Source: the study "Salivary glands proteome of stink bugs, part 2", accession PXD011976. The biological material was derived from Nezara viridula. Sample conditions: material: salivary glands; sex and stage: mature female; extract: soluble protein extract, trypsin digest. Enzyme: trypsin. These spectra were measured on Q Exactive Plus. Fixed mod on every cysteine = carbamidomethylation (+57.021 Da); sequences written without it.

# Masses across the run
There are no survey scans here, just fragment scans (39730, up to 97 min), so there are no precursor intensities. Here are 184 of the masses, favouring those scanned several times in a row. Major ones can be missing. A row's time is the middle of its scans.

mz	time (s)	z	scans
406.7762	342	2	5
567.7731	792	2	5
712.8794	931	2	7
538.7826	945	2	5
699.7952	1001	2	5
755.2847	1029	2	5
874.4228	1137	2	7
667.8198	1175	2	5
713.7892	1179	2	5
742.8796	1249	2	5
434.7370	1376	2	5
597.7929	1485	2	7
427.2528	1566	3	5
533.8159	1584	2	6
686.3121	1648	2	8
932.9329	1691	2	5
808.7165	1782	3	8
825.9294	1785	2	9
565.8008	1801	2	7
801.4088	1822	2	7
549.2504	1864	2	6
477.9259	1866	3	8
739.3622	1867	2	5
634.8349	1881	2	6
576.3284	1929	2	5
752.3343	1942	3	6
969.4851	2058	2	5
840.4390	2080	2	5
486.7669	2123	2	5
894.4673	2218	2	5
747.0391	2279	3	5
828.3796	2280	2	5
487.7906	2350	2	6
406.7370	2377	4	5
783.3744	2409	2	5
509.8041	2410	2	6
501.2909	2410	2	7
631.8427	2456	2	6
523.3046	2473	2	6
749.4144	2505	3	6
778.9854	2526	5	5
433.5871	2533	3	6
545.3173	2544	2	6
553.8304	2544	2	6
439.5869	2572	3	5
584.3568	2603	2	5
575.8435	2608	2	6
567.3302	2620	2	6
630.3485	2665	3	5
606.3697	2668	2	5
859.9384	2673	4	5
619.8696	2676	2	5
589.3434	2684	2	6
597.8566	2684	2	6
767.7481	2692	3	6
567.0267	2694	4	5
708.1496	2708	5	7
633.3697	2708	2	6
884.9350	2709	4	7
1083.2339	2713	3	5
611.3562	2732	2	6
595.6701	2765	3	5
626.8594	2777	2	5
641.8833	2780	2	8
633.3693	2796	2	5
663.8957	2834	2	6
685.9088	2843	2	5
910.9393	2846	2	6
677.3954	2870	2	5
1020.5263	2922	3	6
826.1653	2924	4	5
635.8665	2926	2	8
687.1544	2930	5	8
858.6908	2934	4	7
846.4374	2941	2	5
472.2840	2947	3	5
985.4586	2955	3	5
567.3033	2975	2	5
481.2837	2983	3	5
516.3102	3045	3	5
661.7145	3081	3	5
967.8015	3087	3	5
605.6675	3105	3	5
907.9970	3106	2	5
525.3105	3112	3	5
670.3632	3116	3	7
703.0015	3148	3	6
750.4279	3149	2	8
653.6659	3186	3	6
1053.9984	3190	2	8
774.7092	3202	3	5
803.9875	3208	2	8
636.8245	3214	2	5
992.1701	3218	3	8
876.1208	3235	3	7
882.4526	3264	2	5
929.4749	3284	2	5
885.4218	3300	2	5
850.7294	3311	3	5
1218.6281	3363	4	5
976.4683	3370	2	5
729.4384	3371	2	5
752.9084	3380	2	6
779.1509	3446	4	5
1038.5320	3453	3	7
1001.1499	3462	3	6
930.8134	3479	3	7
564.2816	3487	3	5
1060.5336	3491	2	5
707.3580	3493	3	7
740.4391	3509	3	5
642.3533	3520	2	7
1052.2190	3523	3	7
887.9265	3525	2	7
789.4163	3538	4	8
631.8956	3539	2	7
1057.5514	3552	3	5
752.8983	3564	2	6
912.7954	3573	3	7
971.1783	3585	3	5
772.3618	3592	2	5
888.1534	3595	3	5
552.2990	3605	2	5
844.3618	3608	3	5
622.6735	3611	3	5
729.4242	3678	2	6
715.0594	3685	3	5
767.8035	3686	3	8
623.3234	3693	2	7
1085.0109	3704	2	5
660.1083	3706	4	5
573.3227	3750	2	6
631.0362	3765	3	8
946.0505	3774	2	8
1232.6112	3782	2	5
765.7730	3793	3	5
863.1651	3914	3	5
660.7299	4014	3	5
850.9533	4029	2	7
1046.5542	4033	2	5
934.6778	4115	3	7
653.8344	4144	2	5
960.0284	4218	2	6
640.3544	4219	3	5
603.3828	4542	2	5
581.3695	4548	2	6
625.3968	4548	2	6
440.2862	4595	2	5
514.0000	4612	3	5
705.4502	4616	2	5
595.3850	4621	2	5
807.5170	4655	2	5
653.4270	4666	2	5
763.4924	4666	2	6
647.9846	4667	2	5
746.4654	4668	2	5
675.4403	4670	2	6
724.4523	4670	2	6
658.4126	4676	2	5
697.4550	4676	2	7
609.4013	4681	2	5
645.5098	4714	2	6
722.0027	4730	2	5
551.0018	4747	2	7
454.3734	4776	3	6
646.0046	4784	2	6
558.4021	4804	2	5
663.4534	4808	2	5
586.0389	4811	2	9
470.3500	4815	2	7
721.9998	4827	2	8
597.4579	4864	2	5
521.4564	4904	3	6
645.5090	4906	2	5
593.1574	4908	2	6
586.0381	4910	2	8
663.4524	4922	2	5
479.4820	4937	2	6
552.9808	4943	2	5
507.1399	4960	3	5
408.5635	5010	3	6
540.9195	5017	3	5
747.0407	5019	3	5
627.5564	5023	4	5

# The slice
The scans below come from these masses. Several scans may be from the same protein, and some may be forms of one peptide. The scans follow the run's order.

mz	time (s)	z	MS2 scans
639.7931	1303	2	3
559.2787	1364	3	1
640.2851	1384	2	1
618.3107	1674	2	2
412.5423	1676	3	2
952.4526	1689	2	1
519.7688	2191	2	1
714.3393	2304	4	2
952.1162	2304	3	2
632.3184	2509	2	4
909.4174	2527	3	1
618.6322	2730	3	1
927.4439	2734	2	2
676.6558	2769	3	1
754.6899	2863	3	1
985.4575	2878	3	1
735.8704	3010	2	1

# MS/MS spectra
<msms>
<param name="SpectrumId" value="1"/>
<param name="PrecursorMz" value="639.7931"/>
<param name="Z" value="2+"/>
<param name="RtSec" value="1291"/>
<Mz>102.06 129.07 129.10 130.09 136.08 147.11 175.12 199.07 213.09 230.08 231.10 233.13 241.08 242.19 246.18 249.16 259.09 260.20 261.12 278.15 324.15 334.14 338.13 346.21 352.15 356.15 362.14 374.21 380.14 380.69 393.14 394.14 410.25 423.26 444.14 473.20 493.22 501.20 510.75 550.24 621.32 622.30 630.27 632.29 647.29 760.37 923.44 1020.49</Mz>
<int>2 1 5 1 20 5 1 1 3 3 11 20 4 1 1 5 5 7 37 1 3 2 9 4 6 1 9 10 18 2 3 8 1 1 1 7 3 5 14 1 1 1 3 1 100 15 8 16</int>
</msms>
Interpreted peaks: 175.12 y(1) +R; 550.24 y(4) +NCT; 647.29 y(5) +P; 324.15 y(5)²⁺; 760.37 y(6) +I; 380.69 y(6)²⁺; 923.44 y(7) +Y; 1020.49 y(8) +P; 510.75 y(8)²⁺; 259.09 b(2) +EE; 356.15 b(3) +P; 632.29 b(5) +YI; 630.27 y(5)-NH3; 241.08 b(2)-H2O; 338.13 b(3)-H2O; 501.20 b(4)-H2O; 102.06 a(1); 231.10 a(2); 233.13 int. PY-CO; 261.12 int. PY; 374.21 int. PYI; 136.08 Y immonium
Likeliest peptide: EEPYIPNCTR [99%]
Source protein: alpha-glucosidase (NEZAVI_LOCUS11507, A0A9P0MRX4)

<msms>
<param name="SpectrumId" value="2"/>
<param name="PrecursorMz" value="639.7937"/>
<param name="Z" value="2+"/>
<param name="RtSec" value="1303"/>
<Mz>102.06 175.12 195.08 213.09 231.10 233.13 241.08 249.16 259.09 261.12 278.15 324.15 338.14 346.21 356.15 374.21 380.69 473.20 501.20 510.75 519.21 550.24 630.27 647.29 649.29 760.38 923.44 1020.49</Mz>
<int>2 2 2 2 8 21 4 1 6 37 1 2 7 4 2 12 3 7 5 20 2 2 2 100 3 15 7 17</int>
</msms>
Same precursor as scan 1 and at about the same time. The peaks in common include scan 1's y(4), y(5), y(5)²⁺, y(6), y(6)²⁺, y(7), y(8) and y(8)²⁺.
Interpreted peaks: 175.12 y(1) +R; 550.24 y(4) +NCT; 647.29 y(5) +P; 324.15 y(5)²⁺; 760.38 y(6) +I; 380.69 y(6)²⁺; 923.44 y(7) +Y; 1020.49 y(8) +P; 510.75 y(8)²⁺; 259.09 b(2) +EE; 356.15 b(3) +P; 519.21 b(4) +Y; 630.27 y(5)-NH3; 241.08 b(2)-H2O; 338.14 b(3)-H2O; 501.20 b(4)-H2O; 102.06 a(1); 231.10 a(2); 233.13 int. PY-CO; 261.12 int. PY; 374.21 int. PYI
Likeliest peptide: EEPYIPNCTR [99%]
Source protein: alpha-glucosidase (NEZAVI_LOCUS11507, A0A9P0MRX4)

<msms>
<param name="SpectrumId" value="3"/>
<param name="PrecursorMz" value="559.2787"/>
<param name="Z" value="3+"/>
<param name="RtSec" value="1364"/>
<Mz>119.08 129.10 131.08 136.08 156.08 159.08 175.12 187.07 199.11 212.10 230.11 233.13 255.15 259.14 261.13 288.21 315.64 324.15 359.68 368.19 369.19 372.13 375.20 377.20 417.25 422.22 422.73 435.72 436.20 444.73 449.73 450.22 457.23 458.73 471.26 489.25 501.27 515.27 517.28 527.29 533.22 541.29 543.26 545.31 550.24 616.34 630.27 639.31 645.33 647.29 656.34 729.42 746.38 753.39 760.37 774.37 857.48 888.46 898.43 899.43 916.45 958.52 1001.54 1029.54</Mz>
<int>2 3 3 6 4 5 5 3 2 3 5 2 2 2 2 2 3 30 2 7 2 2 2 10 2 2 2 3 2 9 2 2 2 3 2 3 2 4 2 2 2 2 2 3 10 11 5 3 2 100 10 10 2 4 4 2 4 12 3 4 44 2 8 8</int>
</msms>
Relative to scan 2, this peptide measures about 397.24 Da heavier. Shared peaks include that scan's y(1), y(4), y(5), y(5)²⁺ and y(6). Shifted by that mass: that scan's b(2) to 656.34 (b(5) here), b(3) to 753.39 (b(6) here), b(4) to 916.45 (b(7) here).
Interpreted peaks: 175.12 y(1) +R; 436.20 y(3) +CT; 550.24 y(4) +N; 647.29 y(5) +P; 324.15 y(5)²⁺; 760.37 y(6) +I; 527.29 b(4); 656.34 b(5) +E; 753.39 b(6) +P; 377.20 b(6)²⁺; 916.45 b(7) +Y; 458.73 b(7)²⁺; 1029.54 b(8) +I; 515.27 b(8)²⁺; 259.14 y(2)-NH3; 533.22 y(4)-NH3; 630.27 y(5)-NH3; 315.64 y(5)-NH3²⁺; 255.15 b(4)-H2O²⁺; 639.31 b(5)-NH3; 368.19 b(6)-H2O²⁺; 898.43 b(7)-H2O; 449.73 b(7)-H2O²⁺; 888.46 a(7); 1001.54 a(8); 212.10 int. PN; 372.13 int. PNC; 136.08 Y immonium
Likeliest peptide: QLREEPYIPNCTR [99%]
Source protein: alpha-glucosidase (NEZAVI_LOCUS11507, A0A9P0MRX4)
Apparently also in the isolation window: SATQLAQEIR/2 at m/z 558.80, with 159.08 b(2); 417.25 y(3); 545.31 y(4); 616.34 y(5); 729.42 y(6); 857.48 y(7)

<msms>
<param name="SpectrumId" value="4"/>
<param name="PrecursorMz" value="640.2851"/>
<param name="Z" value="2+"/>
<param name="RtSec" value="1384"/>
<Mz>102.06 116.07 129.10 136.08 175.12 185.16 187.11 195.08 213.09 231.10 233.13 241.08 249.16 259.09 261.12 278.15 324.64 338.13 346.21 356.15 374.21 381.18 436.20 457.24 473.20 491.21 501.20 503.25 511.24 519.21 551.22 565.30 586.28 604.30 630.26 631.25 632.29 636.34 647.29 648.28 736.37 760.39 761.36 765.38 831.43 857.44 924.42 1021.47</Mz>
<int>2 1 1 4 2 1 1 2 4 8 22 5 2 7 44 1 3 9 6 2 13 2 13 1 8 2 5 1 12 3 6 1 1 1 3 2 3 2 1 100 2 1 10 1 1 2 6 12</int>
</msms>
Against scan 2, the neutral mass is about 0.98 Da heavier. Recurring here: scan 2's b(2), b(3), b(4) and y(1). Shifted by that mass, divided by the ion's charge: scan 2's y(4) to 551.22, y(5) to 648.28, y(5)²⁺ to 324.64, y(6) to 761.36, y(6)²⁺ to 381.18.
Interpreted peaks: 175.12 y(1) +R; 436.20 y(3) +CT; 551.22 y(4) +N[Deamidated]; 648.28 y(5) +P; 324.64 y(5)²⁺; 761.36 y(6) +I; 381.18 y(6)²⁺; 924.42 y(7) +Y; 1021.47 y(8) +P; 511.24 y(8)²⁺; 259.09 b(2) +EE; 356.15 b(3) +P; 519.21 b(4) +Y; 632.29 b(5) +I; 630.26 y(5)-H2O; 631.25 y(5)-NH3; 241.08 b(2)-H2O; 338.13 b(3)-H2O; 501.20 b(4)-H2O; 102.06 a(1); 231.10 a(2); 491.21 a(4); 604.30 a(5); 213.09 int. PN[Deamidated]; 233.13 int. PY-CO; 261.12 int. PY; 374.21 int. PYI; 503.25 int. EPYI; 586.28 int. PYIPN[Deamidated]; 136.08 Y immonium
Likeliest peptide: EEPYIPN[Deamidated]CTR [99%]
Source protein: alpha-glucosidase (NEZAVI_LOCUS11507, A0A9P0MRX4)

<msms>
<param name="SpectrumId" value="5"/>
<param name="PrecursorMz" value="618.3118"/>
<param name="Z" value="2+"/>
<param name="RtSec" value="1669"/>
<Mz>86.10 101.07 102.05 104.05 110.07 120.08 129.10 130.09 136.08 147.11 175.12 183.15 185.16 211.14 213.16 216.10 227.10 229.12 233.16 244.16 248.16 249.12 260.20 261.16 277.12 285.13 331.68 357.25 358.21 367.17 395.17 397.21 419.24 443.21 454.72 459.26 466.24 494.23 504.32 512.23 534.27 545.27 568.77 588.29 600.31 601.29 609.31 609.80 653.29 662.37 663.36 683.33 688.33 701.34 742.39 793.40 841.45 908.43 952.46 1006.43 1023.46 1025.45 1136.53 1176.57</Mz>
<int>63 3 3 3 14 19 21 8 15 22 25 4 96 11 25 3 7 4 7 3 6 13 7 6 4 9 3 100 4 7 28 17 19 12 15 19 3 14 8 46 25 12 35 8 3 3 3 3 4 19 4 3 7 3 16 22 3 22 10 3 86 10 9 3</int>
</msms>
Interpreted peaks: 175.12 y(1) +R; 419.24 y(3) +IM; 534.27 y(4) +D; 662.37 y(5) +K; 331.68 y(5)²⁺; 793.40 y(6) +M; 397.21 y(6)²⁺; 908.43 y(7) +D; 454.72 y(7)²⁺; 1023.46 y(8) +D; 512.23 y(8)²⁺; 1136.53 y(9) +I; 568.77 y(9)²⁺; 213.16 b(2) +VI; 443.21 b(4) +DD; 1006.43 y(8)-NH3; 185.16 a(2); 609.31 precursor-H2O²⁺; 609.80 precursor-NH3²⁺; 229.12 int. ID; 86.10 L/I immonium; 104.05 M immonium
Likeliest peptide: VIDDMKDIMR [99%]
Source protein: alpha-glucosidase (NEZAVI_LOCUS11507, A0A9P0MRX4)

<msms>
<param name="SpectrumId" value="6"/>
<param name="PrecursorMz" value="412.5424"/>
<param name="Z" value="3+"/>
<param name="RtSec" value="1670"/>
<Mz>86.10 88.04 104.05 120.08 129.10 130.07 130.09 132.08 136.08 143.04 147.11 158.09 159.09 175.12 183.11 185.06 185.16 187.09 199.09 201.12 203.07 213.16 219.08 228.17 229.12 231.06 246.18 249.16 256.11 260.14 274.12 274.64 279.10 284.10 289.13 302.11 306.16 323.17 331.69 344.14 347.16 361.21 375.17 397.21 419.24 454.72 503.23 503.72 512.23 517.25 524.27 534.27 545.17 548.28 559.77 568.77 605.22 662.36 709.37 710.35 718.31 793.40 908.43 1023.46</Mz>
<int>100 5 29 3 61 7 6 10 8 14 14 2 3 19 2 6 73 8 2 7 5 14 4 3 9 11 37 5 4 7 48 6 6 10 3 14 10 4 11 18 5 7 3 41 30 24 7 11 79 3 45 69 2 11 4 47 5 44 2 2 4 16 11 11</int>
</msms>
The same neutral mass as scan 5, at another charge and at about the same time. Shared peaks include that scan's y(5)²⁺, y(6), y(6)²⁺, y(7), y(7)²⁺, y(8), y(8)²⁺ and y(9)²⁺.
Interpreted peaks: 175.12 y(1) +R; 306.16 y(2) +M; 419.24 y(3) +I; 534.27 y(4) +D; 662.36 y(5) +K; 331.69 y(5)²⁺; 793.40 y(6) +M; 397.21 y(6)²⁺; 908.43 y(7) +D; 454.72 y(7)²⁺; 1023.46 y(8) +D; 512.23 y(8)²⁺; 568.77 y(9)²⁺ +I; 213.16 b(2) +VI; 158.09 y(1)-NH3; 289.13 y(2)-NH3; 517.25 y(4)-NH3; 323.17 y(5)-NH3²⁺; 503.23 y(8)-H2O²⁺; 503.72 y(8)-NH3²⁺; 559.77 y(9)-H2O²⁺; 185.16 a(2); 201.12 int. ID-CO; 203.07 int. DD-CO; 229.12 int. ID; 231.06 int. DD; 260.14 int. MK; 344.14 int. IDD; 375.17 int. DMK; 86.10 L/I immonium; 88.04 D immonium; 104.05 M immonium
Likeliest peptide: VIDDMKDIMR [99%]
Source protein: alpha-glucosidase (NEZAVI_LOCUS11507, A0A9P0MRX4)

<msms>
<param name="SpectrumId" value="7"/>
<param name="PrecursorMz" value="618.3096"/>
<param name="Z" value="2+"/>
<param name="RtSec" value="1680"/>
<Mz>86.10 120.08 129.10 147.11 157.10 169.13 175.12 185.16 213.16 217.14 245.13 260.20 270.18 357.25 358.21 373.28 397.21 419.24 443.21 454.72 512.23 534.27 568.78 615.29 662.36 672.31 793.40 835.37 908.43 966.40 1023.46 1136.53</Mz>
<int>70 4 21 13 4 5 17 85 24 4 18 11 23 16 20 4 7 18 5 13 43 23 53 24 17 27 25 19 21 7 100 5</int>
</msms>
Same neutral mass as scan 6, in a different charge state and at about the same time. Shared peaks include that scan's y(5), y(6), y(6)²⁺, y(7), y(7)²⁺, y(8), y(8)²⁺ and y(9)²⁺.
Interpreted peaks: 175.12 y(1) +R; 419.24 y(3) +IM; 534.27 y(4) +D; 662.36 y(5) +K; 793.40 y(6) +M; 397.21 y(6)²⁺; 908.43 y(7) +D; 454.72 y(7)²⁺; 1023.46 y(8) +D; 512.23 y(8)²⁺; 1136.53 y(9) +I; 568.78 y(9)²⁺; 213.16 b(2) +VI; 443.21 b(4) +DD; 185.16 a(2); 217.14 int. IM-CO; 245.13 int. IM; 86.10 L/I immonium
Likeliest peptide: VIDDMKDIMR [99%]
Source protein: alpha-glucosidase (NEZAVI_LOCUS11507, A0A9P0MRX4)
Apparently also in the isolation window: GVLMYGPPGCGK/2 at m/z 618.30, with 147.11 y(1); 157.10 b(2); 270.18 b(3); 615.29 y(6); 672.31 y(7); 835.37 y(8)

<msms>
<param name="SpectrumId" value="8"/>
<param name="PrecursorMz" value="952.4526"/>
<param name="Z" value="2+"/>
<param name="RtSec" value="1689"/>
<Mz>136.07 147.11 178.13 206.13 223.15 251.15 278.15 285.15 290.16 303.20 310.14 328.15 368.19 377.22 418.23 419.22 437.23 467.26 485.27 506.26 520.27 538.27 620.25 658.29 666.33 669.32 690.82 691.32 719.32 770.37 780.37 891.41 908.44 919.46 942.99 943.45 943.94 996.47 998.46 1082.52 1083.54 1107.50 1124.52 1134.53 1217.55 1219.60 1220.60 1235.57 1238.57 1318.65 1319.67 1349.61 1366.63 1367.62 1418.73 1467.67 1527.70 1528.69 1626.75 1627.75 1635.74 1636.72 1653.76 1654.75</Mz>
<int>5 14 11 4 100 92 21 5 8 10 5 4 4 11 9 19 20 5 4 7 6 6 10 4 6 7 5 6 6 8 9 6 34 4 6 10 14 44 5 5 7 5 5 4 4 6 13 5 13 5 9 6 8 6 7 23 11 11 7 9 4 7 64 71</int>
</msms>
Interpreted peaks: 147.11 y(1) +K; 278.15 y(2) +M; 377.22 y(3) +V; 506.26 y(4) +E; 669.32 y(5) +Y; 770.37 y(6) +T; 996.47 y(8) +PE; 1124.52 y(9) +Q; 1238.57 y(10) +N; 1366.63 y(11) +Q; 1467.67 y(12) +T; 1653.76 y(13) +W; 251.15 b(2) +HI; 437.23 b(3) +W; 538.27 b(4) +T; 666.33 b(5) +Q; 780.37 b(6) +N; 908.44 b(7) +Q; 1134.53 b(9) +PE; 1235.57 b(10) +T; 1527.70 b(12) +YE; 1626.75 b(13) +V; 1107.50 y(9)-NH3; 1349.61 y(11)-NH3; 1635.74 y(13)-H2O; 1636.72 y(13)-NH3; 419.22 b(3)-H2O; 520.27 b(4)-H2O; 891.41 b(7)-NH3; 1217.55 b(10)-H2O; 690.82 b(11)-H2O²⁺; 691.32 b(11)-NH3²⁺; 223.15 a(2); 943.45 precursor-H2O²⁺; 943.94 precursor-NH3²⁺; 310.14 int. PET-H2O; 328.15 int. PET; 620.25 int. PETYE; 719.32 int. PETYEV; 136.07 Y immonium; 1627.75 b(13) 13C; 1654.75 y(13) 13C
Likeliest peptide: HIWTQNQPETYEVMK [99%]
Source protein: alpha-glucosidase (NEZAVI_LOCUS11507, A0A9P0MRX4)

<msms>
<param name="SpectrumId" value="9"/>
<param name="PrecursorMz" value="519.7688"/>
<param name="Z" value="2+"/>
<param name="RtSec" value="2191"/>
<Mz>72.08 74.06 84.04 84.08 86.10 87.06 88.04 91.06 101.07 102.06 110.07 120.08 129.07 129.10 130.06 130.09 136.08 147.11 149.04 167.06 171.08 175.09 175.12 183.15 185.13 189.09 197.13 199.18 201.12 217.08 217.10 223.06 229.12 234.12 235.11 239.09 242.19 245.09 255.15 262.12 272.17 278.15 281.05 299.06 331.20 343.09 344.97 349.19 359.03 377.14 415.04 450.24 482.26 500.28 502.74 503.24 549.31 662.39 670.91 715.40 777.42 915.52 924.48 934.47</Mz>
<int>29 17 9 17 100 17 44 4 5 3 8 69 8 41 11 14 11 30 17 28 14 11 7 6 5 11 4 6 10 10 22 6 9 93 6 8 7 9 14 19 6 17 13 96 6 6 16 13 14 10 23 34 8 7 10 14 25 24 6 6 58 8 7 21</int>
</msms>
Interpreted peaks: 147.11 y(1) +K; 278.15 y(2) +M; 349.19 y(3) +A; 450.24 y(4) +T; 549.31 y(5) +V; 662.39 y(6) +L; 777.42 y(7) +D; 924.48 y(8) +F; 262.12 b(2) +NF; 377.14 b(3) +D; 129.10 y(1)-H2O; 130.09 y(1)-NH3; 245.09 b(2)-NH3; 87.06 a(1); 234.12 a(2); 201.12 int. VT; 229.12 int. DL; 72.08 V immonium; 74.06 T immonium; 84.08 K-NH3 immonium; 86.10 L/I immonium; 88.04 D immonium; 120.08 F immonium
Likeliest peptide: NFDLVTAMK [99%]
Source protein: alpha-glucosidase (NEZAVI_LOCUS11507, A0A9P0MRX4)

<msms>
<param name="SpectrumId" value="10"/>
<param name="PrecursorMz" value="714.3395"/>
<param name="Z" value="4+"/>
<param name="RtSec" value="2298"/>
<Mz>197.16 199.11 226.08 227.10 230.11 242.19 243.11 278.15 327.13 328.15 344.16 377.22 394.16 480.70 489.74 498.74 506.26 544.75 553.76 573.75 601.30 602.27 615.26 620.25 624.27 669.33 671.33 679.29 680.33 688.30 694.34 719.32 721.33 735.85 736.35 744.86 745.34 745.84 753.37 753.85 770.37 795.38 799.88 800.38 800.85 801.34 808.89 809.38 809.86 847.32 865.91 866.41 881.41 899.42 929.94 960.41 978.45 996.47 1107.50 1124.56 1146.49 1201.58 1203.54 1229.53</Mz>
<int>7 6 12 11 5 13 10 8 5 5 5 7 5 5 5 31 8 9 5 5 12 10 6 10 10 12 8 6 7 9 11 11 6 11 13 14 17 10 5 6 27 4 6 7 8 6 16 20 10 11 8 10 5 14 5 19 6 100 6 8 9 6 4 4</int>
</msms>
Against scan 8, the neutral mass is about 950.44 Da heavier. Shared peaks include scan 8's y(2), y(3), y(4), y(5), y(6) and y(8). Shifted by that mass: scan 8's b(2) to 1201.58 (b(10) here).
Interpreted peaks: 278.15 y(2) +MK; 377.22 y(3) +V; 506.26 y(4) +E; 669.33 y(5) +Y; 770.37 y(6) +T; 899.42 y(7) +E; 996.47 y(8) +P; 498.74 y(8)²⁺; 242.19 b(2) +KI; 544.75 b(9)²⁺; 1201.58 b(10) +I; 601.30 b(10)²⁺; 694.34 b(11)²⁺ +W; 744.86 b(12)²⁺ +T; 808.89 b(13)²⁺ +Q; 865.91 b(14)²⁺ +N; 929.94 b(15)²⁺ +Q; 978.45 b(16)²⁺ +P; 881.41 y(7)-H2O; 489.74 y(8)-H2O²⁺; 1107.50 y(9)-NH3; 553.76 y(9)-H2O²⁺; 735.85 b(12)-H2O²⁺; 736.35 b(12)-NH3²⁺; 799.88 b(13)-H2O²⁺; 800.38 b(13)-NH3²⁺; 199.11 int. PE-CO; 227.10 int. PE; 230.11 int. TQ; 243.11 int. QN; 328.15 int. PET; 344.16 int. TQN; 394.16 int. ETY; 620.25 int. PETYE; 719.32 int. PETYEV; 866.41 b(14)²⁺ 13C
Likeliest peptide: KIPGTCMYHIWTQNQPETYEVMK [99%]
Source protein: alpha-glucosidase (NEZAVI_LOCUS11507, A0A9P0MRX4)

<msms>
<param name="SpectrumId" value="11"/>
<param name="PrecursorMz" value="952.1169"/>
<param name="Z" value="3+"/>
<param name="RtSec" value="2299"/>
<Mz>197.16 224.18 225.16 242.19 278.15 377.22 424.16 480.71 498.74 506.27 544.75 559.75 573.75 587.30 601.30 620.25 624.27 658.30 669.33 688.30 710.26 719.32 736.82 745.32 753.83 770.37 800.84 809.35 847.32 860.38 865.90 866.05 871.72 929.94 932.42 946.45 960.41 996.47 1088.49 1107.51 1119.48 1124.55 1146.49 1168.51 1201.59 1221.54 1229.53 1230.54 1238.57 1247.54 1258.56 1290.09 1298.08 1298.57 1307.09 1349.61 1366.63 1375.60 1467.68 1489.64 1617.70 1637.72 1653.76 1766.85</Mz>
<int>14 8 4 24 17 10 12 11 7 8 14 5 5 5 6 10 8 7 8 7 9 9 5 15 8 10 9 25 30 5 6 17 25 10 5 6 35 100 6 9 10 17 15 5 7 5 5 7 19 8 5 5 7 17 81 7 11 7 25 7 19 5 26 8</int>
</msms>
The same neutral mass as scan 10, in a different charge state and at about the same time. Recurring here: scan 10's b(15)²⁺, y(2), y(3), y(4), y(5), y(6), y(8) and y(8)²⁺.
Interpreted peaks: 278.15 y(2) +MK; 377.22 y(3) +V; 506.27 y(4) +E; 669.33 y(5) +Y; 770.37 y(6) +T; 996.47 y(8) +PE; 498.74 y(8)²⁺; 1238.57 y(10) +NQ; 1366.63 y(11) +Q; 1467.68 y(12) +T; 1653.76 y(13) +W; 1766.85 y(14) +I; 1258.56 y(20)²⁺; 1307.09 y(21)²⁺ +P; 871.72 y(21)³⁺; 242.19 b(2) +KI; 1088.49 b(9); 544.75 b(9)²⁺; 1201.59 b(10) +I; 601.30 b(10)²⁺; 929.94 b(15)²⁺; 1107.51 y(9)-NH3; 1221.54 y(10)-NH3; 1349.61 y(11)-NH3; 1298.08 y(21)-H2O²⁺; 1298.57 y(21)-NH3²⁺; 224.18 b(2)-H2O; 225.16 b(2)-NH3; 946.45 precursor-NH3³⁺; 710.26 int. PGTCMY; 719.32 int. PETYEV
Likeliest peptide: KIPGTCMYHIWTQNQPETYEVMK [99%]
Source protein: alpha-glucosidase (NEZAVI_LOCUS11507, A0A9P0MRX4)

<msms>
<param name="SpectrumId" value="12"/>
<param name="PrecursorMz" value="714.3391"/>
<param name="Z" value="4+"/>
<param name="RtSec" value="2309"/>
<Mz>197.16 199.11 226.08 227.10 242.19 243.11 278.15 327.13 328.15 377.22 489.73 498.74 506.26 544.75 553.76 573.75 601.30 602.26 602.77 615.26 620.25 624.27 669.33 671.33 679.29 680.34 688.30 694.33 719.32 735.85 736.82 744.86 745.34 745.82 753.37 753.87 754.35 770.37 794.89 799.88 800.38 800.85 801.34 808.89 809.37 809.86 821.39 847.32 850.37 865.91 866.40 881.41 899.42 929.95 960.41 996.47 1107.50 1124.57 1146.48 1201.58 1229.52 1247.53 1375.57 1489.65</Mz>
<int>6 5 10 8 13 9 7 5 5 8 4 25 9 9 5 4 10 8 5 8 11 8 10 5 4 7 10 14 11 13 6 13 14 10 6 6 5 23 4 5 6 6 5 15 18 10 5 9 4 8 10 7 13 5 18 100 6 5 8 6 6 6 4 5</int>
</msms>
The same neutral mass as scan 11, in a different charge state and at about the same time. Shared peaks include that scan's b(15)²⁺, y(2), y(3), y(4), y(5), y(6), y(8) and y(8)²⁺.
Interpreted peaks: 278.15 y(2) +MK; 377.22 y(3) +V; 506.26 y(4) +E; 669.33 y(5) +Y; 770.37 y(6) +T; 899.42 y(7) +E; 996.47 y(8) +P; 498.74 y(8)²⁺; 242.19 b(2) +KI; 544.75 b(9)²⁺; 1201.58 b(10) +I; 601.30 b(10)²⁺; 694.33 b(11)²⁺ +W; 744.86 b(12)²⁺ +T; 808.89 b(13)²⁺ +Q; 865.91 b(14)²⁺ +N; 929.95 b(15)²⁺ +Q; 881.41 y(7)-H2O; 489.73 y(8)-H2O²⁺; 1107.50 y(9)-NH3; 553.76 y(9)-H2O²⁺; 735.85 b(12)-H2O²⁺; 799.88 b(13)-H2O²⁺; 800.38 b(13)-NH3²⁺; 199.11 int. PE-CO; 227.10 int. PE; 243.11 int. QN; 328.15 int. PET; 620.25 int. PETYE; 719.32 int. PETYEV; 866.40 b(14)²⁺ 13C
Likeliest peptide: KIPGTCMYHIWTQNQPETYEVMK [99%]
Source protein: alpha-glucosidase (NEZAVI_LOCUS11507, A0A9P0MRX4)

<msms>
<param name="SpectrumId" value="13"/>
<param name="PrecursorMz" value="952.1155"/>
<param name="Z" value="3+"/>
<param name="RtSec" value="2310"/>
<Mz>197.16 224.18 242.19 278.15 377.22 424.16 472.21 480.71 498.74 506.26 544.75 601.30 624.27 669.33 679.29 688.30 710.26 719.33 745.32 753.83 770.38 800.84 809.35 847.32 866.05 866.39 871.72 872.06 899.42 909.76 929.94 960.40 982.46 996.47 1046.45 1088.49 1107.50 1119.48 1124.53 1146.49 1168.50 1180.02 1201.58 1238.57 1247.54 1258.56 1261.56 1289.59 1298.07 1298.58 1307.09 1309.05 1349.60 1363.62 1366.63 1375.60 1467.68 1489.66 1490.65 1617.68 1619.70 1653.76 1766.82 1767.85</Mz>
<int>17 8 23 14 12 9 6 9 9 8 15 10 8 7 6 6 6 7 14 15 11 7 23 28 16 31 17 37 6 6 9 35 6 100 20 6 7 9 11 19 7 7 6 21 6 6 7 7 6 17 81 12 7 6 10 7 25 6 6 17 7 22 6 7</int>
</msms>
Same neutral mass as scan 12, in a different charge state and at about the same time. Shared peaks include scan 12's y(2), y(3), y(4), y(5), y(6), y(7), y(8) and y(8)²⁺.
Interpreted peaks: 278.15 y(2) +MK; 377.22 y(3) +V; 506.26 y(4) +E; 669.33 y(5) +Y; 770.38 y(6) +T; 899.42 y(7) +E; 996.47 y(8) +P; 498.74 y(8)²⁺; 1124.53 y(9) +Q; 1238.57 y(10) +N; 1366.63 y(11) +Q; 1467.68 y(12) +T; 1653.76 y(13) +W; 1766.82 y(14) +I; 1258.56 y(20)²⁺; 1307.09 y(21)²⁺ +P; 871.72 y(21)³⁺; 1363.62 y(22)²⁺ +I; 242.19 b(2) +KI; 1088.49 b(9); 544.75 b(9)²⁺; 1201.58 b(10) +I; 601.30 b(10)²⁺; 929.94 b(15)²⁺; 1107.50 y(9)-NH3; 1349.60 y(11)-NH3; 1298.07 y(21)-H2O²⁺; 1298.58 y(21)-NH3²⁺; 224.18 b(2)-H2O; 472.21 int. TQNQ; 710.26 int. PGTCMY; 719.33 int. PETYEV; 872.06 y(21)³⁺ 13C
Likeliest peptide: KIPGTCMYHIWTQNQPETYEVMK [99%]
Source protein: alpha-glucosidase (NEZAVI_LOCUS11507, A0A9P0MRX4)

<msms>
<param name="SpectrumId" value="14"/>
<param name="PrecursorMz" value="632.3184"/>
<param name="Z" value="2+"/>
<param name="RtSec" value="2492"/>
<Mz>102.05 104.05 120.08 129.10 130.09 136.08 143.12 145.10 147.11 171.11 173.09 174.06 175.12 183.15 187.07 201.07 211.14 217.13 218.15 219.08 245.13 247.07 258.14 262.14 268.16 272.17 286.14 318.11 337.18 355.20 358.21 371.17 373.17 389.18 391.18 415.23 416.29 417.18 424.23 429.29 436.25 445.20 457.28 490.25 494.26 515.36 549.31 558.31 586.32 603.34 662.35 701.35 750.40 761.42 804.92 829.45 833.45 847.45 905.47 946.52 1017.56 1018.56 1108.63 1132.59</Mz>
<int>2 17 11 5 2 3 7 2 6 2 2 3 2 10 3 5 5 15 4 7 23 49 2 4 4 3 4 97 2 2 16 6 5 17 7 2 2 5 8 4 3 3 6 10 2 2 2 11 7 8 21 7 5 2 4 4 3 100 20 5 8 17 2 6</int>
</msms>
Interpreted peaks: 147.11 y(1) +K; 262.14 y(2) +D; 391.18 y(3) +E; 490.25 y(4) +V; 603.34 y(5) +L; 750.40 y(6) +F; 847.45 y(7) +P; 424.23 y(7)²⁺; 946.52 y(8) +V; 1017.56 y(9) +A; 1132.59 y(10) +D; 247.07 b(2) +MD; 318.11 b(3) +A; 417.18 b(4) +V; 129.10 y(1)-H2O; 130.09 y(1)-NH3; 373.17 y(3)-H2O; 829.45 y(7)-H2O; 219.08 a(2); 389.18 a(4); 143.12 int. AV-CO; 171.11 int. AV; 187.07 int. DA; 268.16 int. AVP; 286.14 int. DAV; 457.28 int. VPFL; 586.32 int. PFLVE; 701.35 int. PFLVED; 102.05 E immonium; 104.05 M immonium; 120.08 F immonium
Likeliest peptide: MDAVPFLVEDK [99%]
Source protein: alpha-glucosidase (NEZAVI_LOCUS11507, A0A9P0MRX4)
Apparently also in the isolation window: FPLGSVPAFEAK/2 at m/z 631.84, with 245.13 b(2); 358.21 b(3); 415.23 b(4); 494.26 y(4); 662.35 y(6); 761.42 y(7); 905.47 y(9); 1018.56 y(10)

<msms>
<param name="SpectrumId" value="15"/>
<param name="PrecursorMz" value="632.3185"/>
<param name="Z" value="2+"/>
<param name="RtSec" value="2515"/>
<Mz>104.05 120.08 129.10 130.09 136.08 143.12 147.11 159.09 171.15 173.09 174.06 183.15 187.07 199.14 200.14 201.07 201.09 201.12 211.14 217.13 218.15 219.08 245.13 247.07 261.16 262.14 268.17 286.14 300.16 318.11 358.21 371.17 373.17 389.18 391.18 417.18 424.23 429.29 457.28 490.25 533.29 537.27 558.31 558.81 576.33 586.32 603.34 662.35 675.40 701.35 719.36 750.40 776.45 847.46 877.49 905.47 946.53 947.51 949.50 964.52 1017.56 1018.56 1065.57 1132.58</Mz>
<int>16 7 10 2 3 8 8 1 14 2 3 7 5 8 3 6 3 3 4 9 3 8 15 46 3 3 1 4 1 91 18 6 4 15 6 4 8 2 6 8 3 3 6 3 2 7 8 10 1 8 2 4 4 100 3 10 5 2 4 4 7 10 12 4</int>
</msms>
The same precursor as scan 14 and at about the same time. The peaks in common include scan 14's y(4), y(5), y(6), y(7), y(7)²⁺, y(8), y(9) and y(10).
Interpreted peaks: 147.11 y(1) +K; 262.14 y(2) +D; 391.18 y(3) +E; 490.25 y(4) +V; 603.34 y(5) +L; 750.40 y(6) +F; 847.46 y(7) +P; 424.23 y(7)²⁺; 946.53 y(8) +V; 1017.56 y(9) +A; 1132.58 y(10) +D; 247.07 b(2) +MD; 318.11 b(3) +A; 417.18 b(4) +V; 129.10 y(1)-H2O; 130.09 y(1)-NH3; 373.17 y(3)-H2O; 219.08 a(2); 389.18 a(4); 187.07 int. DA; 261.16 int. FL; 268.17 int. AVP; 286.14 int. DAV; 457.28 int. VPFL; 586.32 int. PFLVE; 701.35 int. PFLVED; 104.05 M immonium; 120.08 F immonium
Likeliest peptide: MDAVPFLVEDK [99%]
Source protein: alpha-glucosidase (NEZAVI_LOCUS11507, A0A9P0MRX4)
Apparently also in the isolation window: FPLGSVPAFEAK/2 at m/z 631.84, with 218.15 y(2); 245.13 b(2); 358.21 b(3); 662.35 y(6); 905.47 y(9); 1018.56 y(10)

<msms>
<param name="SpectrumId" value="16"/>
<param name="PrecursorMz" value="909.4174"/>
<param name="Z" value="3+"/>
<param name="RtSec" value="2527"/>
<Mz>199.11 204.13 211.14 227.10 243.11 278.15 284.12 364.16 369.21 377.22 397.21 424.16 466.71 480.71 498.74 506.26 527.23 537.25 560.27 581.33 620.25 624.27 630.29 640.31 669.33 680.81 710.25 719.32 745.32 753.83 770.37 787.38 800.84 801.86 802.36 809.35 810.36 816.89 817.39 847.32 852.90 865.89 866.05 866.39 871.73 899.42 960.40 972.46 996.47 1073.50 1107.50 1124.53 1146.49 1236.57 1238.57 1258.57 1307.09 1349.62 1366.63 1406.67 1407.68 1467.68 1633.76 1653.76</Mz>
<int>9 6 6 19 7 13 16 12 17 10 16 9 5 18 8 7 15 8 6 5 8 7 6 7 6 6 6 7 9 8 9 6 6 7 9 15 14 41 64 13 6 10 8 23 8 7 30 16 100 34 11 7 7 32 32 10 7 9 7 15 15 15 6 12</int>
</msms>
Against scan 13, this peptide measures about 128.09 Da lighter. Recurring here: that scan's y(8), y(8)²⁺, y(9), y(10), y(11), y(12), y(13) and y(21)³⁺. Shifted by that mass, divided by the ion's charge: that scan's b(9) to 960.40 (b(8) here), b(9)²⁺ to 480.71 (b(8)²⁺ here), b(10) to 1073.50 (b(9) here), b(10)²⁺ to 537.25 (b(9)²⁺ here), b(15)²⁺ to 865.89 (b(14)²⁺ here).
Interpreted peaks: 278.15 y(2) +MK; 377.22 y(3) +V; 506.26 y(4) +E; 669.33 y(5) +Y; 770.37 y(6) +T; 899.42 y(7) +E; 996.47 y(8) +P; 498.74 y(8)²⁺; 1124.53 y(9) +Q; 1238.57 y(10) +N; 1366.63 y(11) +Q; 1467.68 y(12) +T; 1653.76 y(13) +W; 871.73 y(21)³⁺; 211.14 b(2) +IP; 369.21 b(4) +GT; 960.40 b(8); 480.71 b(8)²⁺; 1073.50 b(9) +I; 537.25 b(9)²⁺; 630.29 b(10)²⁺ +W; 680.81 b(11)²⁺ +T; 801.86 b(13)²⁺ +QN; 865.89 b(14)²⁺ +Q; 1107.50 y(9)-NH3; 199.11 int. PE-CO; 227.10 int. PE; 243.11 int. QN; 620.25 int. PETYE; 719.32 int. PETYEV; 802.36 b(13)²⁺ 13C
Likeliest peptide: IPGTCMYHIWTQNQPETYEVMK [99%]
Source protein: alpha-glucosidase (NEZAVI_LOCUS11507, A0A9P0MRX4)

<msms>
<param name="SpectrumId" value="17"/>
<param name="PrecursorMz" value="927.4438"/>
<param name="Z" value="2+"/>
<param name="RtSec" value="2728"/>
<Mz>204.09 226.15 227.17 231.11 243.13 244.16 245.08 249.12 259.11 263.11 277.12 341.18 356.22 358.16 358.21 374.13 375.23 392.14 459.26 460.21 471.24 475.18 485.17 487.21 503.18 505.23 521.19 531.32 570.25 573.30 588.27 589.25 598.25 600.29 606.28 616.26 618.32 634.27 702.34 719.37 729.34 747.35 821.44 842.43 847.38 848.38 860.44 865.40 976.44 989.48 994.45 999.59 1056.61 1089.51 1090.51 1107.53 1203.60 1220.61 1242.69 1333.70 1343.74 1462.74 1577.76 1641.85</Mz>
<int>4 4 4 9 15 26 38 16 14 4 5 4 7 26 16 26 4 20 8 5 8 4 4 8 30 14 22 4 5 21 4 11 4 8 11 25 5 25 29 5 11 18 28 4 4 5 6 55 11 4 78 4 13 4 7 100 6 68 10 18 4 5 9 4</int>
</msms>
Interpreted peaks: 244.16 y(2) +PK; 358.21 y(3) +N; 459.26 y(4) +T; 573.30 y(5) +N; 702.34 y(6) +E; 865.40 y(7) +Y; 994.45 y(8) +E; 1107.53 y(9) +L; 1220.61 y(10) +L; 1333.70 y(11) +L; 1462.74 y(12) +E; 1577.76 y(13) +D; 277.12 b(2) +EF; 392.14 b(3) +D; 521.19 b(4) +E; 634.27 b(5) +L; 747.35 b(6) +L; 860.44 b(7) +L; 989.48 b(8) +E; 226.15 y(2)-H2O; 341.18 y(3)-NH3; 848.38 y(7)-NH3; 976.44 y(8)-H2O; 1089.51 y(9)-H2O; 1090.51 y(9)-NH3; 259.11 b(2)-H2O; 374.13 b(3)-H2O; 503.18 b(4)-H2O; 616.26 b(5)-H2O; 729.34 b(6)-H2O; 842.43 b(7)-H2O; 249.12 a(2); 606.28 a(5); 227.17 int. LL; 243.13 int. EL; 245.08 int. DE; 356.22 int. ELL; 358.16 int. DEL; 471.24 int. DELL; 505.23 int. FDEL
Likeliest peptide: EFDELLLEYENTNPK [99%]
Source protein: alpha-glucosidase (NEZAVI_LOCUS11507, A0A9P0MRX4)

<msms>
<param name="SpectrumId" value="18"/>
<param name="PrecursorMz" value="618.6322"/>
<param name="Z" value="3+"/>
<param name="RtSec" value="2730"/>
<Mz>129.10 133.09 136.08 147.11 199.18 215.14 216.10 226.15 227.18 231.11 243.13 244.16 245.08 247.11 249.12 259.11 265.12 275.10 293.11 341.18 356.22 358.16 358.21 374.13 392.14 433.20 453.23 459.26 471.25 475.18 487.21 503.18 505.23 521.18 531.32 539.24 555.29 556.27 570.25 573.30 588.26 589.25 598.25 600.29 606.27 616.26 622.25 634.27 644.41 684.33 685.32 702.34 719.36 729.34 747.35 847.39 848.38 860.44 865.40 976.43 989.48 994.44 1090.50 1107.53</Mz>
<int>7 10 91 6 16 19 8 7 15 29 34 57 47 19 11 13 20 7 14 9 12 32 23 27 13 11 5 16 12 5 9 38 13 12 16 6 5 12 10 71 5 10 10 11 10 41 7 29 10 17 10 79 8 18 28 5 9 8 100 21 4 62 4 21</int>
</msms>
Same neutral mass as scan 17, at another charge and at about the same time. Recurring here: that scan's y(2), y(3), y(4), y(5), y(6), y(7), y(8) and y(9).
Interpreted peaks: 147.11 y(1) +K; 244.16 y(2) +P; 358.21 y(3) +N; 459.26 y(4) +T; 573.30 y(5) +N; 702.34 y(6) +E; 865.40 y(7) +Y; 433.20 y(7)²⁺; 994.44 y(8) +E; 1107.53 y(9) +L; 392.14 b(3) +EFD; 521.18 b(4) +E; 634.27 b(5) +L; 747.35 b(6) +L; 860.44 b(7) +L; 989.48 b(8) +E; 129.10 y(1)-H2O; 226.15 y(2)-H2O; 341.18 y(3)-NH3; 555.29 y(5)-H2O; 556.27 y(5)-NH3; 684.33 y(6)-H2O; 847.39 y(7)-H2O; 848.38 y(7)-NH3; 976.43 y(8)-H2O; 1090.50 y(9)-NH3; 259.11 b(2)-H2O; 374.13 b(3)-H2O; 503.18 b(4)-H2O; 616.26 b(5)-H2O; 729.34 b(6)-H2O; 249.12 a(2); 606.27 a(5); 199.18 int. LL-CO; 215.14 int. EL-CO; 216.10 int. NT; 227.18 int. LL; 243.13 int. EL; 245.08 int. DE; 265.12 int. EY-CO; 275.10 int. EY-H2O; 293.11 int. EY; 356.22 int. ELL; 358.16 int. DEL; 471.25 int. DELL; 505.23 int. FDEL; 136.08 Y immonium
Likeliest peptide: EFDELLLEYENTNPK [99%]
Source protein: alpha-glucosidase (NEZAVI_LOCUS11507, A0A9P0MRX4)

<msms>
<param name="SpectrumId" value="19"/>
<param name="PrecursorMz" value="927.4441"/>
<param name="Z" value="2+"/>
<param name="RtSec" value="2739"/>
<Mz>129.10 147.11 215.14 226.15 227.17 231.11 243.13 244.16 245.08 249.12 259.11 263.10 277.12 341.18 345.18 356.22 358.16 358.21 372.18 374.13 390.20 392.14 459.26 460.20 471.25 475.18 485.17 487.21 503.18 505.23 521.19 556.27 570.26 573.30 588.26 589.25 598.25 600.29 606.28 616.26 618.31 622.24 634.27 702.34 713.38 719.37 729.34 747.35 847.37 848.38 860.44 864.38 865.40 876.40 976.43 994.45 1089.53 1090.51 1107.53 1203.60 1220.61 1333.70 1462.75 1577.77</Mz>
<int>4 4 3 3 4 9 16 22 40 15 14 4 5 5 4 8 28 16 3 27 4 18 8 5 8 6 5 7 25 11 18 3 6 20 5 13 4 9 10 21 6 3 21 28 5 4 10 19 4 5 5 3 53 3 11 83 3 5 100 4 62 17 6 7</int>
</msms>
Same precursor as scan 17 and at about the same time. Shared peaks include scan 17's y(6), y(7), y(8), y(9), y(10), y(11), y(12) and y(13).
Interpreted peaks: 147.11 y(1) +K; 244.16 y(2) +P; 358.21 y(3) +N; 573.30 y(5) +NT; 702.34 y(6) +E; 865.40 y(7) +Y; 994.45 y(8) +E; 1107.53 y(9) +L; 1220.61 y(10) +L; 1333.70 y(11) +L; 1462.75 y(12) +E; 1577.77 y(13) +D; 277.12 b(2) +EF; 392.14 b(3) +D; 521.19 b(4) +E; 634.27 b(5) +L; 747.35 b(6) +L; 860.44 b(7) +L; 129.10 y(1)-H2O; 226.15 y(2)-H2O; 341.18 y(3)-NH3; 556.27 y(5)-NH3; 848.38 y(7)-NH3; 976.43 y(8)-H2O; 1089.53 y(9)-H2O; 1203.60 y(10)-NH3; 259.11 b(2)-H2O; 374.13 b(3)-H2O; 503.18 b(4)-H2O; 616.26 b(5)-H2O; 729.34 b(6)-H2O; 249.12 a(2); 606.28 a(5); 215.14 int. EL-CO; 227.17 int. LL; 243.13 int. EL; 245.08 int. DE; 263.10 int. FD; 356.22 int. ELL; 358.16 int. DEL; 471.25 int. DELL; 505.23 int. FDEL
Likeliest peptide: EFDELLLEYENTNPK [99%]
Source protein: alpha-glucosidase (NEZAVI_LOCUS11507, A0A9P0MRX4)

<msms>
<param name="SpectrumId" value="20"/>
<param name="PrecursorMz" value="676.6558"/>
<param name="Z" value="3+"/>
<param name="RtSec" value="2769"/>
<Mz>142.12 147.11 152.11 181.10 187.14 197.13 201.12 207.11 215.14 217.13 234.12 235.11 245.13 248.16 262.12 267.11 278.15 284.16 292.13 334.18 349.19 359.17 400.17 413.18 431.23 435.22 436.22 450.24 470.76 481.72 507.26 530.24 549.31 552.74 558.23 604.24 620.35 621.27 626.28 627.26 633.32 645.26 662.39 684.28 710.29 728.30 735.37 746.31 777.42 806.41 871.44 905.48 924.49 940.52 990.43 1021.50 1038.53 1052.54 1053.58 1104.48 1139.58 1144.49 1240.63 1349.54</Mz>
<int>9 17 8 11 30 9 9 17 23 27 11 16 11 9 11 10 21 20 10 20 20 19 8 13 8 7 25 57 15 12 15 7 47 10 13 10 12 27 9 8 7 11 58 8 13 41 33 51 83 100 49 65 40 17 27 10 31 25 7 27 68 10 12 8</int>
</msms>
Relative to scan 9, this peptide measures about 989.42 Da heavier. Shared peaks include that scan's y(1), y(2), y(3), y(4), y(5), y(6), y(7) and y(8).
Interpreted peaks: 147.11 y(1) +K; 278.15 y(2) +M; 349.19 y(3) +A; 450.24 y(4) +T; 549.31 y(5) +V; 662.39 y(6) +L; 777.42 y(7) +D; 924.49 y(8) +F; 1038.53 y(9) +N; 292.13 b(2) +YQ; 558.23 b(4) +EH; 645.26 b(5) +S; 746.31 b(6) +T; 990.43 b(8) +PF; 1104.48 b(9) +N; 552.74 b(9)²⁺; 626.28 b(10)²⁺ +F; 1021.50 y(9)-NH3; 633.32 y(11)-NH3²⁺; 728.30 b(6)-H2O; 413.18 b(7)-H2O²⁺; 1349.54 b(11)-NH3; 530.24 a(4); 201.12 int. VT; 217.13 int. PF-CO; 234.12 int. FN-CO; 245.13 int. PF; 262.12 int. FN; 267.11 int. EH; 359.17 int. PFN
Likeliest peptide: YQEHSTPFNFDLVTAMK [99%]
Source protein: alpha-glucosidase (NEZAVI_LOCUS11507, A0A9P0MRX4)

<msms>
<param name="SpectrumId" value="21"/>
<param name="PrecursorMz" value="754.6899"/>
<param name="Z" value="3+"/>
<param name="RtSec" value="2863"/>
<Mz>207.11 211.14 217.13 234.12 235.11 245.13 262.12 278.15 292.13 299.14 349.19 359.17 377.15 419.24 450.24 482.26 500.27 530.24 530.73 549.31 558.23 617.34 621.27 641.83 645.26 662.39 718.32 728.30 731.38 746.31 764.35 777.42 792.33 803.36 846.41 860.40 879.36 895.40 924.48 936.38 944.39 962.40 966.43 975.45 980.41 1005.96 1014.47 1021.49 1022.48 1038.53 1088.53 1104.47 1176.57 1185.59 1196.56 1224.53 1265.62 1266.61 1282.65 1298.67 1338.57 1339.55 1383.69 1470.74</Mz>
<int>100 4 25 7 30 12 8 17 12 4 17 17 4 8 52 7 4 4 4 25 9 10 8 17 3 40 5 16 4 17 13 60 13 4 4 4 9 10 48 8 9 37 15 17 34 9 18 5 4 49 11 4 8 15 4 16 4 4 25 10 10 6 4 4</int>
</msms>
Relative to scan 20, this peptide measures about 234.10 Da heavier. Shared peaks include that scan's y(2), y(3), y(4), y(5), y(6), y(7), y(8) and y(9). Moved by the same mass: that scan's b(4) to 792.33 (b(6) here), b(5) to 879.36 (b(7) here), b(6) to 980.41 (b(8) here), b(8) to 1224.53 (b(10) here), b(9) to 1338.57 (b(11) here).
Interpreted peaks: 278.15 y(2) +MK; 349.19 y(3) +A; 450.24 y(4) +T; 549.31 y(5) +V; 662.39 y(6) +L; 777.42 y(7) +D; 924.48 y(8) +F; 1038.53 y(9) +N; 1185.59 y(10) +F; 1282.65 y(11) +P; 641.83 y(11)²⁺; 1383.69 y(12) +T; 1470.74 y(13) +S; 1014.47 y(17)²⁺; 235.11 b(2) +AY; 792.33 b(6); 879.36 b(7) +S; 980.41 b(8) +T; 1224.53 b(10) +PF; 1338.57 b(11) +N; 1021.49 y(9)-NH3; 1265.62 y(11)-NH3; 860.40 y(15)-NH3²⁺; 1005.96 y(17)-NH3²⁺; 962.40 b(8)-H2O; 530.24 b(9)-H2O²⁺; 207.11 a(2); 217.13 int. PF-CO; 234.12 int. FN-CO; 245.13 int. PF; 262.12 int. FN; 292.13 int. YQ; 359.17 int. PFN; 377.15 int. NFD; 558.23 int. YQEH; 621.27 int. PFNFD; 1266.61 y(11)-NH3 13C
Likeliest peptide: AYYQEHSTPFNFDLVTAMK [99%]
Source protein: alpha-glucosidase (NEZAVI_LOCUS11507, A0A9P0MRX4)

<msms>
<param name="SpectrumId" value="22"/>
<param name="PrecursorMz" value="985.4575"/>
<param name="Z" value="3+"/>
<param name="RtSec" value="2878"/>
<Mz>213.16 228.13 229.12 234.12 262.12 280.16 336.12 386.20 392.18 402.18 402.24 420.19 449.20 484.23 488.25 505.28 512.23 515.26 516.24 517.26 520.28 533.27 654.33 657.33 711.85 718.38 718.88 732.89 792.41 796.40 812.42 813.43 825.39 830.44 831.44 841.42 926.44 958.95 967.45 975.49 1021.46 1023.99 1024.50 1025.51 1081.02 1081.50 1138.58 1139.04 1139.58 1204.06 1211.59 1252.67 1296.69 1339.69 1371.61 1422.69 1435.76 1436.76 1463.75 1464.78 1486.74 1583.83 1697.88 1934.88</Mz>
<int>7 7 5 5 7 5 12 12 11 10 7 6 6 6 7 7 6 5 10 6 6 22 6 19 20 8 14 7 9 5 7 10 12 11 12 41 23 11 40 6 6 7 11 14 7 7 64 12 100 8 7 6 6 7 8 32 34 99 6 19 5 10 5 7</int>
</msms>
Interpreted peaks: 402.24 y(3) +NLR; 654.33 y(5) +HD; 825.39 y(7) +GN; 926.44 y(8) +T; 1025.51 y(9) +V; 1211.59 y(10) +W; 1422.69 y(12) +PN; 711.85 y(12)²⁺; 967.45 y(17)²⁺; 1023.99 y(18)²⁺ +L; 1081.02 y(19)²⁺ +N; 1204.06 y(21)²⁺ +MN[Deamidated]; 1371.61 y(24)²⁺ +DGY; 213.16 b(2) +IV; 1021.46 b(9); 958.95 y(17)-NH3²⁺; 336.12 int. DGY; 512.23 int. PNGGW
Likeliest peptide: IVDGYMN[Deamidated]NLPNGGWPNWVTGNHDNLR [45%] or IVDGYMNN[Deamidated]LPNGGWPNWVTGNHDNLR [40%]
Source protein: alpha-glucosidase (NEZAVI_LOCUS11507, A0A9P0MRX4)

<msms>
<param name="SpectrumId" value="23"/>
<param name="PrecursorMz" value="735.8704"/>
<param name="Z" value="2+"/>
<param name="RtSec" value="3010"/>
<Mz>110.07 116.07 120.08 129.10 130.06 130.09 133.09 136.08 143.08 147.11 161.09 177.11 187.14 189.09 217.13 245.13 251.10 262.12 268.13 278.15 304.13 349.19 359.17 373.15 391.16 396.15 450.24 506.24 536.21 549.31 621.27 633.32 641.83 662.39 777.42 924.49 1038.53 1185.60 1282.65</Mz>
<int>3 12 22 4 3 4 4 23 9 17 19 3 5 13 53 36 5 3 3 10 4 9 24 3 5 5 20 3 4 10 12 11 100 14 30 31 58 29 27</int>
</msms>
Compared with scan 9, this peptide measures about 432.20 Da heavier. The peaks in common include scan 9's y(1), y(2), y(3), y(4), y(5), y(6), y(7) and y(8).
Interpreted peaks: 147.11 y(1) +K; 278.15 y(2) +M; 349.19 y(3) +A; 450.24 y(4) +T; 549.31 y(5) +V; 662.39 y(6) +L; 777.42 y(7) +D; 924.49 y(8) +F; 1038.53 y(9) +N; 1185.60 y(10) +F; 1282.65 y(11) +P; 641.83 y(11)²⁺; 189.09 b(2) +ST; 129.10 y(1)-H2O; 130.09 y(1)-NH3; 633.32 y(11)-NH3²⁺; 268.13 b(3)-H2O; 161.09 a(2); 217.13 int. PF-CO; 245.13 int. PF; 262.12 int. FN; 359.17 int. PFN; 506.24 int. PFNF; 621.27 int. PFNFD; 120.08 F immonium
Likeliest peptide: STPFNFDLVTAMK [99%]
Source protein: alpha-glucosidase (NEZAVI_LOCUS11507, A0A9P0MRX4)

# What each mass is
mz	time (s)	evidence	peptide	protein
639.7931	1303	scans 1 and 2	EEPYIPNCTR	alpha-glucosidase (A0A9P0MRX4)
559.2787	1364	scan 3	QLREEPYIPNCTR	alpha-glucosidase (A0A9P0MRX4)
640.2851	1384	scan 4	EEPYIPN[Deamidated]CTR	alpha-glucosidase (A0A9P0MRX4)
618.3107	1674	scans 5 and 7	VIDDMKDIMR	alpha-glucosidase (A0A9P0MRX4)
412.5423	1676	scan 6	VIDDMKDIMR	alpha-glucosidase (A0A9P0MRX4)
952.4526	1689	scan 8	HIWTQNQPETYEVMK	alpha-glucosidase (A0A9P0MRX4)
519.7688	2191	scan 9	NFDLVTAMK	alpha-glucosidase (A0A9P0MRX4)
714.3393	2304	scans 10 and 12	KIPGTCMYHIWTQNQPETYEVMK	alpha-glucosidase (A0A9P0MRX4)
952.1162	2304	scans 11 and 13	KIPGTCMYHIWTQNQPETYEVMK	alpha-glucosidase (A0A9P0MRX4)
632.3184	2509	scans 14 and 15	MDAVPFLVEDK	alpha-glucosidase (A0A9P0MRX4)
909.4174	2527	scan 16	IPGTCMYHIWTQNQPETYEVMK	alpha-glucosidase (A0A9P0MRX4)
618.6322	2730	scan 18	EFDELLLEYENTNPK	alpha-glucosidase (A0A9P0MRX4)
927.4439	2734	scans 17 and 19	EFDELLLEYENTNPK	alpha-glucosidase (A0A9P0MRX4)
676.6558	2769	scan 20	YQEHSTPFNFDLVTAMK	alpha-glucosidase (A0A9P0MRX4)
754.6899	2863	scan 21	AYYQEHSTPFNFDLVTAMK	alpha-glucosidase (A0A9P0MRX4)
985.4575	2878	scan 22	IVDGYMN[Deamidated]NLPNGGWPNWVTGNHDNLR (site uncertain)	alpha-glucosidase (A0A9P0MRX4)
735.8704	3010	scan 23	STPFNFDLVTAMK	alpha-glucosidase (A0A9P0MRX4)

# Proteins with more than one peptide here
- Scans 1, 2, 3, 4, 5, 6, 7, 8, 9, 10, 11, 12, 13, 14, 15, 16, 17, 18, 19, 20, 21, 22 and 23: 13 peptides of alpha-glucosidase (NEZAVI_LOCUS11507, A0A9P0MRX4). These scans cover residues 208-217, 229-290, 305-323 and 334-359 of its 562 residues.